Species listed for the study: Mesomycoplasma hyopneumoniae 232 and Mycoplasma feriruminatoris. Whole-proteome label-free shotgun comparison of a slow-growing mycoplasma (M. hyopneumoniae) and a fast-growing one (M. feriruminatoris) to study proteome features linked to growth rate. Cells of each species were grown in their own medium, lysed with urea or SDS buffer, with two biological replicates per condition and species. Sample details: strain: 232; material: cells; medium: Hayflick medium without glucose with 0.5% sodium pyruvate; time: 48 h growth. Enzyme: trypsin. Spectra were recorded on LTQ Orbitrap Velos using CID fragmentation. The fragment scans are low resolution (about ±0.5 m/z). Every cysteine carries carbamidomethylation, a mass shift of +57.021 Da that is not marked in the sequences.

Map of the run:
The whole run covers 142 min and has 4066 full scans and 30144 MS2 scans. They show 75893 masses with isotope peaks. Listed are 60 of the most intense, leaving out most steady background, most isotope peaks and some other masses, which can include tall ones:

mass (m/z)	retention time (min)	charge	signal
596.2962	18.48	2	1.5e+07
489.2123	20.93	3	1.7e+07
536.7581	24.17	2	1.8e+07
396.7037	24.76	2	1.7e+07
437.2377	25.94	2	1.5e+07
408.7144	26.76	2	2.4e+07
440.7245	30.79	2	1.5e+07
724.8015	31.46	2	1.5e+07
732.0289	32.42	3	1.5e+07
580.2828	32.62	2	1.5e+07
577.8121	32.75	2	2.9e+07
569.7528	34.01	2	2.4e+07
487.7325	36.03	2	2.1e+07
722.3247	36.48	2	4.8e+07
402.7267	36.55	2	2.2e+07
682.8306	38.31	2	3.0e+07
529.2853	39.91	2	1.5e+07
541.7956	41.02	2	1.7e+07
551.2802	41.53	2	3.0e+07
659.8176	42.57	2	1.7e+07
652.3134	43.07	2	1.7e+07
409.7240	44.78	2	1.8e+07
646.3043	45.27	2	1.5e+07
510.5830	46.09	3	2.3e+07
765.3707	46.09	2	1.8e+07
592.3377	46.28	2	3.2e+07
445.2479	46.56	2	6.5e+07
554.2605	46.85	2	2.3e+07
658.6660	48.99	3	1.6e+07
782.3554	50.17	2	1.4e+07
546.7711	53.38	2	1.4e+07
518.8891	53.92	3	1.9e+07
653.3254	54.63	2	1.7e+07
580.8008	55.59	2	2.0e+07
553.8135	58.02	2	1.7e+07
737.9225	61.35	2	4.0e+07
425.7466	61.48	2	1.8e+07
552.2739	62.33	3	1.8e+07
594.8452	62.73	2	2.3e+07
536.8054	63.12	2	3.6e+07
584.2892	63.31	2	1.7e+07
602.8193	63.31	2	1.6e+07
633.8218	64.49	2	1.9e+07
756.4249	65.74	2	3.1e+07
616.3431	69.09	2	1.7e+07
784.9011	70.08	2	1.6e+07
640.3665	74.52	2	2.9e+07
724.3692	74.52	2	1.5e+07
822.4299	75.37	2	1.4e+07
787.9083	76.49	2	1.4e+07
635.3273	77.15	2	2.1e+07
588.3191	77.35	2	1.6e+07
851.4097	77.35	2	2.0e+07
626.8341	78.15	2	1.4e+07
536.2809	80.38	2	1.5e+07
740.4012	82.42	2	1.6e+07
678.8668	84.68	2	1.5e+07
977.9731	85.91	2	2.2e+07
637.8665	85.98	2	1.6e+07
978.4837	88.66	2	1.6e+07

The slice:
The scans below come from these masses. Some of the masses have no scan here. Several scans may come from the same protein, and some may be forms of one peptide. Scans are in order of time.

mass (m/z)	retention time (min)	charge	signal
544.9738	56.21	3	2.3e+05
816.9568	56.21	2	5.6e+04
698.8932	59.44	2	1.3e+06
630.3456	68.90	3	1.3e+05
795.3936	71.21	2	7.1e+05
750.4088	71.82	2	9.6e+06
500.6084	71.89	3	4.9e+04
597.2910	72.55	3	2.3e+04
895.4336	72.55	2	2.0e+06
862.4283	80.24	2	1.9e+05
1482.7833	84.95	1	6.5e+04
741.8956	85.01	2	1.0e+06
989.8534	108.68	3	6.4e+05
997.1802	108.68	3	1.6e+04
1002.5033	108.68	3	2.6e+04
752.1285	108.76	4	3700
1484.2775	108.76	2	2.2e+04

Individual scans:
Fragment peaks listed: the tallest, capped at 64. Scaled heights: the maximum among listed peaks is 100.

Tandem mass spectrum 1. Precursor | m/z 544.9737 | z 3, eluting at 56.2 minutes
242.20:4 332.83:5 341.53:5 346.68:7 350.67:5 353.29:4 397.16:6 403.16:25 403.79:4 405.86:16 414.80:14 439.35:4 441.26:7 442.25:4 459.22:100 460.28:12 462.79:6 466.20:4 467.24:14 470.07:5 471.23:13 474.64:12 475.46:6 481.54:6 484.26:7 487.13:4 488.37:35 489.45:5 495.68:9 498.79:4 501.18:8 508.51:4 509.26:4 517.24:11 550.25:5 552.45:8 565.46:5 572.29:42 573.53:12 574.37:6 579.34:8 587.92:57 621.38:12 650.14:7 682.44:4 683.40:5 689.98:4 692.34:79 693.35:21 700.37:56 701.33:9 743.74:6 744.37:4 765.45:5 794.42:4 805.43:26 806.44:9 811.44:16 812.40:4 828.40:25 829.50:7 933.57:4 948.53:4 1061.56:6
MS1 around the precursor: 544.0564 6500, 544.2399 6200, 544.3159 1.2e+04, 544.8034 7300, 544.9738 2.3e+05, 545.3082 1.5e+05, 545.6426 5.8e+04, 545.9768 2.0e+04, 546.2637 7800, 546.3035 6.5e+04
Peak assignments:
459.22  y4
572.29  y5
700.37  y6
350.67  y6(2+)
828.40  y7
414.80  y7(2+)
471.23  y8(2+)
550.25  b5
621.38  b6
692.34  b7
346.68  b7(2+)
805.43  b8
403.16  b8(2+)
933.57  b9
467.24  b9(2+)
1061.56  b10
587.92  b11(2+)
441.26  y4-H2O
682.44  y6-H2O
811.44  y7-NH3
405.86  y7-H2O(2+)
460.28  y4+i
701.33  y6+i
806.44  b8+i
812.40  y7-NH3+i
829.50  y7+i
Assignment: VHEAIAAIQQLPNTK (confidence 99%)

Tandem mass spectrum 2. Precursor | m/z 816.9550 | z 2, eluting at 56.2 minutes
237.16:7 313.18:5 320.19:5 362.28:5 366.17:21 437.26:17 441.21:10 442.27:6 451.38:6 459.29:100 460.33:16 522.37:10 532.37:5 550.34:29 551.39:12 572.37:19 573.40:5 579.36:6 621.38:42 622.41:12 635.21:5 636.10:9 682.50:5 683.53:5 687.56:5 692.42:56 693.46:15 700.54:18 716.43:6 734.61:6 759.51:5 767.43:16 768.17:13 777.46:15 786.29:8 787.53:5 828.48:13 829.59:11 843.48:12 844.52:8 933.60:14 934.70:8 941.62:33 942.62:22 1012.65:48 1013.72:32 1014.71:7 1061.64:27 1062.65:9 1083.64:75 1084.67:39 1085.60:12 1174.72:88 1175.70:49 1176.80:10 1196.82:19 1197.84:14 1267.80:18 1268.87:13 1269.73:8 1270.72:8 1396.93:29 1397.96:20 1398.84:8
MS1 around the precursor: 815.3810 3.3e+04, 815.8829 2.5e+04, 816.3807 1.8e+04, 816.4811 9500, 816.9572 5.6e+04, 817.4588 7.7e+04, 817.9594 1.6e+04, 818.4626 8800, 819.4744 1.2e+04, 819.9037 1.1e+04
Same neutral mass as scan 1, at another charge and at about the same time. The peaks in common include scan 1's b6, b7, b9, b10, y4, y5, y6 and y7.
Peak assignments:
362.28  y3
459.29  y4
572.37  y5
700.54  y6
828.48  y7
941.62  y8
1012.65  y9
1083.64  y10
1196.82  y11
1267.80  y12
1396.93  y13
767.43  y14(2+)
237.16  b2
366.17  b3
437.26  b4
550.34  b5
621.38  b6
692.42  b7
933.60  b9
1061.64  b10
1174.72  b11
441.21  y4-H2O
682.50  y6-H2O
532.37  b5-H2O
522.37  a5
777.46  a8
460.33  y4+i
551.39  b5+i
573.40  y5+i
622.41  b6+i
693.46  b7+i
934.70  b9+i
942.62  y8+i
1013.72  y9+i
1062.65  b10+i
1084.67  y10+i
1175.70  b11+i
1197.84  y11+i
1268.87  y12+i
1397.96  y13+i
Assignment: VHEAIAAIQQLPNTK (confidence 99%)

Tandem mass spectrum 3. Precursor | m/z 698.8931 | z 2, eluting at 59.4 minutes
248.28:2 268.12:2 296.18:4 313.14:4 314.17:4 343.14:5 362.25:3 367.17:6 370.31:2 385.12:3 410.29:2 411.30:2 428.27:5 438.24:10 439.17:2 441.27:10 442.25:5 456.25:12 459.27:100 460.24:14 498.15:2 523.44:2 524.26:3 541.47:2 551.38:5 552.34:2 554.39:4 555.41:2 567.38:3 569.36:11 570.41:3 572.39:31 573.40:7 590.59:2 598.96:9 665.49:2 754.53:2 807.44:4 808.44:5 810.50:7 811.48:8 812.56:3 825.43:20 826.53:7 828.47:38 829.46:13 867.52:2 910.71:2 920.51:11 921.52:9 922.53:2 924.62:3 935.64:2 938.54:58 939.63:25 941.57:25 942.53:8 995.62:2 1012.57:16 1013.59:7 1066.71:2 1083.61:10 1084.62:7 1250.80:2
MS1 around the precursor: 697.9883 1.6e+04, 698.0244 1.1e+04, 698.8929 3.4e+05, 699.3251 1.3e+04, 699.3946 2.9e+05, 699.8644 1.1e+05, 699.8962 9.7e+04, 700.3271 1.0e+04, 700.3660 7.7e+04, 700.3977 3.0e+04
Relative to scan 2, this peptide measures about 236.12 Da lighter. Recurring here: that scan's y3, y4, y5, y7, y8, y9 and y10. Shifted by that mass: scan 2's b5 to 314.17 (b3 here), b6 to 385.12 (b4 here), b7 to 456.25 (b5 here), b10 to 825.43 (b8 here), b11 to 938.54 (b9 here).
Peak assignments:
248.28  y2
362.25  y3
459.27  y4
572.39  y5
828.47  y7
941.57  y8
1012.57  y9
1083.61  y10
598.96  y11(2+)
314.17  b3
385.12  b4
456.25  b5
569.36  b6
825.43  b8
938.54  b9
441.27  y4-H2O
554.39  y5-H2O
810.50  y7-H2O
811.48  y7-NH3
995.62  y9-NH3
296.18  b3-H2O
367.17  b4-H2O
438.24  b5-H2O
551.38  b6-H2O
807.44  b8-H2O
808.44  b8-NH3
920.51  b9-H2O
428.27  a5
439.17  b5-H2O+i
460.24  y4+i
570.41  b6+i
573.40  y5+i
812.56  y7-NH3+i
826.53  b8+i
829.46  y7+i
939.63  b9+i
942.53  y8+i
1013.59  y9+i
1084.62  y10+i
Assignment: EAIAAIQQLPNTK (confidence 99%)

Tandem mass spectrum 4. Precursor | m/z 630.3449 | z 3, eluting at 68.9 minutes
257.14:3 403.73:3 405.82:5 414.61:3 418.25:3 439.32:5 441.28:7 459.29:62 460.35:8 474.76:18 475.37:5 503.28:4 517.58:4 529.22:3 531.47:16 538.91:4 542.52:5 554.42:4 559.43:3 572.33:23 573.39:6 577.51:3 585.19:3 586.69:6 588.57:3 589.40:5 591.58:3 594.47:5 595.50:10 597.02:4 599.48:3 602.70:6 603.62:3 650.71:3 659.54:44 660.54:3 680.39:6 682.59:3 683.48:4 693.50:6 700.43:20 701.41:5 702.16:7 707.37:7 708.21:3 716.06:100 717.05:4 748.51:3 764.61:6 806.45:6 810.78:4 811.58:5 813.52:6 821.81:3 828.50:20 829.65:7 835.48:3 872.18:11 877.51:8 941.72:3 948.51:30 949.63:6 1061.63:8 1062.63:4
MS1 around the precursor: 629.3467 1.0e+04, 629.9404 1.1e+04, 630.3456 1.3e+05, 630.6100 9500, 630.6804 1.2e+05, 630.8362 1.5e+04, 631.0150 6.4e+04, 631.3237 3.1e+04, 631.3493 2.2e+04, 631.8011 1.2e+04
Compared with scan 1, this peptide measures about 256.11 Da heavier. Recurring here: scan 1's y4, y5, y6 and y7. Shifted by that mass, divided by the ion's charge: scan 1's b5 to 806.45 (b8 here), b6 to 877.51 (b9 here), b7 to 948.51 (b10 here), b7(2+) to 474.76 (b10(2+) here), b8 to 1061.63 (b11 here).
Peak assignments:
459.29  y4
572.33  y5
700.43  y6
828.50  y7
941.72  y8
542.52  y10(2+)
257.14  b3
693.50  b7
806.45  b8
877.51  b9
439.32  b9(2+)
948.51  b10
474.76  b10(2+)
1061.63  b11
531.47  b11(2+)
595.50  b12(2+)
659.54  b13(2+)
716.06  b14(2+)
441.28  y4-H2O
872.18  b17(2+) or y16-H2O(2+)
460.35  y4+i
573.39  y5+i
701.41  y6+i
829.65  y7+i
949.63  b10+i
1062.63  b11+i
Assignment: GAQVHEAIAAIQQLPNTK (confidence 99%)

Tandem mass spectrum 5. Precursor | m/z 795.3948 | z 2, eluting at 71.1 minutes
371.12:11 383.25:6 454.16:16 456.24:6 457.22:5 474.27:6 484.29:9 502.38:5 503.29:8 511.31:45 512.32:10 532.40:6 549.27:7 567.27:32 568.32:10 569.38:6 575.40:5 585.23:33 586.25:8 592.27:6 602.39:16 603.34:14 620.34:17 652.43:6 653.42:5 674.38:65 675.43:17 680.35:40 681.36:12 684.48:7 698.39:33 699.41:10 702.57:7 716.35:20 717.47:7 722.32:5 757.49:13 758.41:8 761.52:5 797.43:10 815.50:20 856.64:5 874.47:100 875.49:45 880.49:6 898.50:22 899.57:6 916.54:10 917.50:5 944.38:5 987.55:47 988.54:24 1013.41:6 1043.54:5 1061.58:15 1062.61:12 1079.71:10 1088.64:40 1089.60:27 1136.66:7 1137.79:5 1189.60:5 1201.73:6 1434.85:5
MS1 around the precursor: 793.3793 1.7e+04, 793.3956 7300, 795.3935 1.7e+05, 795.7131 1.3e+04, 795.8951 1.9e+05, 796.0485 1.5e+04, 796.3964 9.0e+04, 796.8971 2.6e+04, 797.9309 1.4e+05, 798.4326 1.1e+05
Peak assignments:
383.25  y3
454.16  y4
511.31  y5
674.38  y6
874.47  y8
987.55  y9
1088.64  y10
1201.73  y11
702.57  y13(2+)
502.38  b5
603.34  b6
716.35  b7
815.50  b8
916.54  b9
1079.71  b10
1136.66  b11
1434.85  b14
757.49  y7-H2O
371.12  b4-H2O
484.29  b5-H2O
585.23  b6-H2O
698.39  b7-H2O
797.43  b8-H2O
898.50  b9-H2O
1061.58  b10-H2O
1189.60  b12-H2O
474.27  a5
575.40  a6
512.32  y5+i
675.43  y6+i
699.41  b7-H2O+i
717.47  b7+i
875.49  y8+i
899.57  b9-H2O+i
917.50  b9+i
988.54  y9+i
1062.61  b10-H2O+i
1089.60  y10+i
1137.79  b11+i
Assignment: EGSDLTLVTYGAQVH (confidence 99%)

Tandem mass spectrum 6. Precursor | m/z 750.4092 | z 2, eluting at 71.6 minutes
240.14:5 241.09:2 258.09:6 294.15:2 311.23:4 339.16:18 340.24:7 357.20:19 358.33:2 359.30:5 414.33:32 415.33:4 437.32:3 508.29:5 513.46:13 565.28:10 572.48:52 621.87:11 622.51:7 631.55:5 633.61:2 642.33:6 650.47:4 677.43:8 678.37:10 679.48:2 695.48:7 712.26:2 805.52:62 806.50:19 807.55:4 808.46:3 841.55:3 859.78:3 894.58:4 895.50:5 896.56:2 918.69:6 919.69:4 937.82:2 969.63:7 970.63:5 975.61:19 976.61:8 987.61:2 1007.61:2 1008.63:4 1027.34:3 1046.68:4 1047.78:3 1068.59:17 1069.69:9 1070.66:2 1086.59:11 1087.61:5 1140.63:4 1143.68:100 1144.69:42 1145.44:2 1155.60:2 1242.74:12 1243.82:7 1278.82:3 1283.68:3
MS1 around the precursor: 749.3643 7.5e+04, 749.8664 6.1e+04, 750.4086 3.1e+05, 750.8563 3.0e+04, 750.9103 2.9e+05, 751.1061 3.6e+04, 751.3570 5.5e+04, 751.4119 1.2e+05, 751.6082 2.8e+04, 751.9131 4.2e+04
Peak assignments:
414.33  y4
513.46  y5
642.33  y6
805.52  y7
918.69  y8
975.61  y9
1046.68  y10
1143.68  y11
572.48  y11(2+)
1242.74  y12
621.87  y12(2+)
258.09  b2
357.20  b3
695.48  b7
987.61  b9
1086.59  b10
240.14  b2-H2O
339.16  b3-H2O
437.32  b4-NH3
508.29  b5-NH3
565.28  b6-NH3
677.43  b7-H2O
678.37  b7-NH3
841.55  b8-NH3
969.63  b9-H2O
1068.59  b10-H2O
1278.82  b12-H2O
358.33  b3+i
415.33  y4+i
679.48  b7-NH3+i
806.50  y7+i
919.69  y8+i
976.61  y9+i
1047.78  y10+i
1069.69  b10-H2O+i
1087.61  b10+i
1144.69  y11+i
1243.82  y12+i
Assignment: QEVPAGIYEVPIGK (confidence 99%)

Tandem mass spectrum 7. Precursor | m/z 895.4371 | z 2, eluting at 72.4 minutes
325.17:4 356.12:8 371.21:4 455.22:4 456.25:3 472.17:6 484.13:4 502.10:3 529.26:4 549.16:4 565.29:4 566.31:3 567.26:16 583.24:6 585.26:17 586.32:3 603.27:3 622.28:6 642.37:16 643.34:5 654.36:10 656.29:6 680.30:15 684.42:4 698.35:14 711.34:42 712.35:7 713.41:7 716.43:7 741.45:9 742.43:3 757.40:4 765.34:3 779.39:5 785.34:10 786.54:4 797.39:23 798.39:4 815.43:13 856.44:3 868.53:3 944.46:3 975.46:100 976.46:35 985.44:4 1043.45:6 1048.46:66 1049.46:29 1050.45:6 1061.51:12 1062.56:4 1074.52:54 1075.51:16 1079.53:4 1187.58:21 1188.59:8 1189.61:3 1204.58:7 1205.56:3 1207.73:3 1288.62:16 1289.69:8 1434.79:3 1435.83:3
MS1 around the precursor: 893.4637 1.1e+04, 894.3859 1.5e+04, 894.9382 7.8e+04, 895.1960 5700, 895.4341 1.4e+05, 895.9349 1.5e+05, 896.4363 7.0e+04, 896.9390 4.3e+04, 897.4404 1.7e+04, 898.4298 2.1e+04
Compared with scan 5, this peptide measures about 200.08 Da heavier. Shared peaks include scan 5's b5, b6, b7, b8, b10 and b14. Moved by the same mass: that scan's y3 to 583.24 (y5 here), y4 to 654.36 (y6 here), y5 to 711.34 (y7 here), y8 to 1074.52 (y10 here), y9 to 1187.58 (y11 here).
Peak assignments:
356.12  y3
455.22  y4
583.24  y5
654.36  y6
711.34  y7
975.46  y9
1074.52  y10
1187.58  y11
1288.62  y12
502.10  b5
603.27  b6
716.43  b7
815.43  b8
1079.53  b10
1207.73  b12
1434.79  b14
565.29  y5-H2O
856.44  y8-H2O
371.21  b4-H2O
484.13  b5-H2O
585.26  b6-H2O
698.35  b7-H2O
797.39  b8-H2O
1061.51  b10-H2O
586.32  b6-H2O+i
712.35  y7+i
798.39  b8-H2O+i
976.46  y9+i
1062.56  b10-H2O+i
1075.51  y10+i
1188.59  y11+i
1289.69  y12+i
1435.83  b14+i
Assignment: EGSDLTLVTYGAQVHEA (confidence 99%)

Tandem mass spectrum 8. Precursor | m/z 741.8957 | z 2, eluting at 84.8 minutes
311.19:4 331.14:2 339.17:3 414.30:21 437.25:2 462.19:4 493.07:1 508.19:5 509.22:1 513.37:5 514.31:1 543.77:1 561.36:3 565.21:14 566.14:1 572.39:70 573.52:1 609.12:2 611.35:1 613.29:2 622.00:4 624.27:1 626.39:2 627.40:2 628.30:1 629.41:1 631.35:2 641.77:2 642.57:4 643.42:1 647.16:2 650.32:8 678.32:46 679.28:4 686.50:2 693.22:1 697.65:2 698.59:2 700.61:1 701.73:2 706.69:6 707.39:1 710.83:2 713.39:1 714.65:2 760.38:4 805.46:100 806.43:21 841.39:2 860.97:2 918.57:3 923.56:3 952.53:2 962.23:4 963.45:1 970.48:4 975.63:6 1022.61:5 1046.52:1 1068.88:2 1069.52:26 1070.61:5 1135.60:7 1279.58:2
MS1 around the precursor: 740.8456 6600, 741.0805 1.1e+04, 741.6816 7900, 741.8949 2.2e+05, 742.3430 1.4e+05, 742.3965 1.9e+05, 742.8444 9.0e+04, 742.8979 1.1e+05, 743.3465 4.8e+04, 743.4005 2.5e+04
Relative to scan 6, this peptide measures about 17.03 Da lighter. Recurring here: scan 6's y4, y5, y6, y7, y8, y9, y11(2+) and y12(2+). Shifted by that mass: that scan's b7 to 678.32, b9 to 970.48, b10 to 1069.52.
Peak assignments:
414.30  y4
513.37  y5
642.57  y6
805.46  y7
918.57  y8
975.63  y9
572.39  y11(2+)
622.00  y12(2+)
508.19  b5
565.21  b6
678.32  b7
841.39  b8
970.48  b9
1069.52  b10
650.32  a7
509.22  b5+i
514.31  y5+i
566.14  b6+i
643.42  y6+i
679.28  b7+i
806.43  y7+i
1070.61  b10+i
Assignment: [-17.0265]-QEVPAGIYEVPIGK (confidence 99%)

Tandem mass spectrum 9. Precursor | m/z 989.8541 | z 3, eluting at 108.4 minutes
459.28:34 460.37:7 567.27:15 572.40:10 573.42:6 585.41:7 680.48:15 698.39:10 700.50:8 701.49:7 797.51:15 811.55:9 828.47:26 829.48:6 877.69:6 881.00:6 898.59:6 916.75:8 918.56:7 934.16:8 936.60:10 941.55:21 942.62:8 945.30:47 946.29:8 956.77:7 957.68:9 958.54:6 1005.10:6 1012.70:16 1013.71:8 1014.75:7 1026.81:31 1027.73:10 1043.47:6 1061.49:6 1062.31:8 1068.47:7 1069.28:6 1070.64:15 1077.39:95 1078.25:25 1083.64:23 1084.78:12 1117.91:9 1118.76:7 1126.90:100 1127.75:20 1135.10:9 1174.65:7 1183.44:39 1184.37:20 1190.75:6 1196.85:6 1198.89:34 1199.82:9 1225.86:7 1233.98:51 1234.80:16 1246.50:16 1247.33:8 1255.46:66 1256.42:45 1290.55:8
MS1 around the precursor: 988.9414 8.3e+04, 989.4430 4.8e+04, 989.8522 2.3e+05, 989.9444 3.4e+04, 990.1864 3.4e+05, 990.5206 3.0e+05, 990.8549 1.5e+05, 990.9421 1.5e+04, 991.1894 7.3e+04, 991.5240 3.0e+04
Compared with scan 4, this peptide measures about 1078.53 Da heavier. Shared peaks include that scan's y4, y5, y6, y7 and y8. Moved by the same mass, divided by the ion's charge: scan 4's b11(2+) to 1070.64 (b21(2+) here), b13(2+) to 1198.89 (b23(2+) here), b14(2+) to 1255.46 (b24(2+) here).
Peak assignments:
459.28  y4
572.40  y5
700.50  y6
828.47  y7
941.55  y8
1012.70  y9
1083.64  y10
1196.85  y11
881.00  y16(2+)
916.75  y17(2+)
945.30  y18(2+)
1026.81  y19(2+)
1077.39  y20(2+)
1126.90  y21(2+)
1183.44  y22(2+)
1233.98  y23(2+)
1070.64  b21(2+)
1198.89  b23(2+)
1255.46  b24(2+)
698.39  b7-H2O
797.51  b8-H2O
934.16  b18-H2O(2+)
1005.10  b20-H2O(2+)
460.37  y4+i
829.48  y7+i
942.62  y8+i
1013.71  y9+i
1084.78  y10+i
Assignment: EGSDLTLVTYGAQVHEAIAAIQQLPNTK (confidence 99%)

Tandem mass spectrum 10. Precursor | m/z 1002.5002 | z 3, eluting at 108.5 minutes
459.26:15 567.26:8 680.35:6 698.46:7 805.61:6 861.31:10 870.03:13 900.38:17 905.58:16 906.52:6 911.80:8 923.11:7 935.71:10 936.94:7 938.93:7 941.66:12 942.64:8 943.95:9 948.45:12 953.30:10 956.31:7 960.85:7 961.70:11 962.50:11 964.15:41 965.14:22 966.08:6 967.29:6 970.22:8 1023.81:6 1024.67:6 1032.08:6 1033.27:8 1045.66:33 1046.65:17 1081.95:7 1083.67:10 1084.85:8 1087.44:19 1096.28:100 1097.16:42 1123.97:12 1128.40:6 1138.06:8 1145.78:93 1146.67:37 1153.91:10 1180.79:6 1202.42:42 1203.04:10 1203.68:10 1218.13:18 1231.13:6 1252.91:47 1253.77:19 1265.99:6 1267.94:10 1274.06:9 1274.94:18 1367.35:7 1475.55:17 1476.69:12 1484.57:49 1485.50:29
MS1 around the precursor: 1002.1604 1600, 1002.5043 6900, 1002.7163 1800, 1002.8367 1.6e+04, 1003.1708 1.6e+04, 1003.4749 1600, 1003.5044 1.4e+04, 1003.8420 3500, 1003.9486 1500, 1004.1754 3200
Against scan 9, this peptide measures about 37.94 Da heavier. Shared peaks include scan 9's y4, y8 and y10. Shifted by that mass, divided by the ion's charge: scan 9's b24(2+) to 1274.06, y16(2+) to 900.38, y17(2+) to 935.71, y18(2+) to 964.15, y19(2+) to 1045.66.
Peak assignments:
459.26  y4
941.66  y8
1083.67  y10
1267.94  y12
900.38  y16(2+)
935.71  y17(2+)
964.15  y18(2+)
1045.66  y19(2+)
1096.28  y20(2+)
1145.78  y21(2+)
1202.42  y22(2+)
1252.91  y23(2+)
911.80  y25(3+)
870.03  b16(2+)
905.58  b17(2+)
1033.27  b20(2+)
1153.91  b22(2+)
1274.06  b24(2+)
698.46  b7-H2O
942.64  y8+i
1084.85  y10+i
Assignment: EGSDLTLVTYGAQVHEAIAAIQQLPNTK with a calcium ion in place of two protons (+37.947 Da); the site is not settled (confidence 90%)

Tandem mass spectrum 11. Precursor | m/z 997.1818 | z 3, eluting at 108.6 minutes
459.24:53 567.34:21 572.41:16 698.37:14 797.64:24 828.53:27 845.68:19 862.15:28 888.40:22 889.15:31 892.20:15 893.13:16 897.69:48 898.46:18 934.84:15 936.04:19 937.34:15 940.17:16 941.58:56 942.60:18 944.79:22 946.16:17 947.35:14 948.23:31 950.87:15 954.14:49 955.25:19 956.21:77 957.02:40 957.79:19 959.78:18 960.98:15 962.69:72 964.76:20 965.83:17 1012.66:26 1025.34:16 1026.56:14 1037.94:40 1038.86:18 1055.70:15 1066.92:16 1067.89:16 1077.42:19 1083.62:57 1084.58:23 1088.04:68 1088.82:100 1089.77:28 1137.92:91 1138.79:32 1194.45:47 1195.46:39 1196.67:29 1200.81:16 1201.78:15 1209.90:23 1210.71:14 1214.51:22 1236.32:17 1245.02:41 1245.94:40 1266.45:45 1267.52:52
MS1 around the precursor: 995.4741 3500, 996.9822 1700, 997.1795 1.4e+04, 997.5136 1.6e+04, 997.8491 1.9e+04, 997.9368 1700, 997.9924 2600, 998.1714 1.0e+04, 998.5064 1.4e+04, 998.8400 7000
Peak assignments: no ion series assigned
Assignment: not identified

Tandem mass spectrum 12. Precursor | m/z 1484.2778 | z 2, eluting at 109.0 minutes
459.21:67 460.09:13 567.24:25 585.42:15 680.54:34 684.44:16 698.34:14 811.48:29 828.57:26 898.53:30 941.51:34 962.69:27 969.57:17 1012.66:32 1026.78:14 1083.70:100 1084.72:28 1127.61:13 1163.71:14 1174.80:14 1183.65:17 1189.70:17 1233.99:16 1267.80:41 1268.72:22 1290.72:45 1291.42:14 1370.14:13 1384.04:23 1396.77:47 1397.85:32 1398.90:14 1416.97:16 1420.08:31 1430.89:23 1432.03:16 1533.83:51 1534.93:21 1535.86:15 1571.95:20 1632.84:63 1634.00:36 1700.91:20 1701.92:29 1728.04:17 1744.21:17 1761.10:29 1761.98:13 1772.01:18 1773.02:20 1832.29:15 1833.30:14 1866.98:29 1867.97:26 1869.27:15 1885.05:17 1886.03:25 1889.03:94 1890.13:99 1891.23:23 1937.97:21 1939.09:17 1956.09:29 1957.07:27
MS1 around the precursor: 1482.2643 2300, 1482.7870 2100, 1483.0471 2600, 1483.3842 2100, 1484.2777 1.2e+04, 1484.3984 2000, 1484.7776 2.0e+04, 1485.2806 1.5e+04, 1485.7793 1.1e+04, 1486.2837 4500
Same neutral mass as scan 9, in a different charge state. The peaks in common include that scan's y4, y7, y8, y9, y10, y19(2+) and y23(2+).
Peak assignments:
459.21  y4
828.57  y7
941.51  y8
1012.66  y9
1083.70  y10
1267.80  y12
1396.77  y13
1533.83  y14
1632.84  y15
1761.10  y16
1889.03  y18
1026.78  y19(2+)
1233.99  y23(2+)
1420.08  y27(2+)
1571.95  b15
1700.91  b16
1772.01  b17
1885.05  b18
1956.09  b19
811.48  y7-NH3
585.42  b6-H2O
698.34  b7-H2O
898.53  b9-H2O
1189.70  b12-H2O
1866.98  b18-H2O
1937.97  b19-H2O
460.09  y4+i
1084.72  y10+i
1268.72  y12+i
1397.85  y13+i
1534.93  y14+i
1634.00  y15+i
1761.98  y16+i
1773.02  b17+i
1886.03  b18+i
1890.13  y18+i
1939.09  b19-H2O+i
1957.07  b19+i
Assignment: EGSDLTLVTYGAQVHEAIAAIQQLPNTK (confidence 99%)

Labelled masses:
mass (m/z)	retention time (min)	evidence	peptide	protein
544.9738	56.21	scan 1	VHEAIAAIQQLPNTK	pdhB
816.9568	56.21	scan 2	VHEAIAAIQQLPNTK	pdhB
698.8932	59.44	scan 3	EAIAAIQQLPNTK	pdhB
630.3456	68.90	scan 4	GAQVHEAIAAIQQLPNTK	pdhB
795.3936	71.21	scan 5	EGSDLTLVTYGAQVH	pdhB
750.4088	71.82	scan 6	QEVPAGIYEVPIGK	pdhB
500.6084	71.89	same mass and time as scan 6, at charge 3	QEVPAGIYEVPIGK	pdhB
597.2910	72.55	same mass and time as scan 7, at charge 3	EGSDLTLVTYGAQVHEA	pdhB
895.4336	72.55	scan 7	EGSDLTLVTYGAQVHEA	pdhB
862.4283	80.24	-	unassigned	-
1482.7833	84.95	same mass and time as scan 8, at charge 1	[-17.0265]-QEVPAGIYEVPIGK	pdhB
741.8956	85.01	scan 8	[-17.0265]-QEVPAGIYEVPIGK	pdhB
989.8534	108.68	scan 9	EGSDLTLVTYGAQVHEAIAAIQQLPNTK	pdhB
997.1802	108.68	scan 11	unassigned	-
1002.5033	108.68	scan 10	EGSDLTLVTYGAQVHEAIAAIQQLPNTK + a calcium ion in place of two protons (+37.947 Da) (site open)	pdhB
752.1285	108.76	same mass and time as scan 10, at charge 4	EGSDLTLVTYGAQVHEAIAAIQQLPNTK with a calcium ion in place of two protons (+37.947 Da); the site is not settled	pdhB
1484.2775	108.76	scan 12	EGSDLTLVTYGAQVHEAIAAIQQLPNTK	pdhB

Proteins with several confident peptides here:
- Scans 1, 2, 3, 4, 5, 6, 7, 8, 9, 10 and 12: 7 peptides of Pyruvate dehydrogenase (Lipoamide) e1-beta chain (pdhB, Q601D8, Mesomycoplasma hyopneumoniae). These scans cover residues 187-200 and 206-233 of its 334 residues.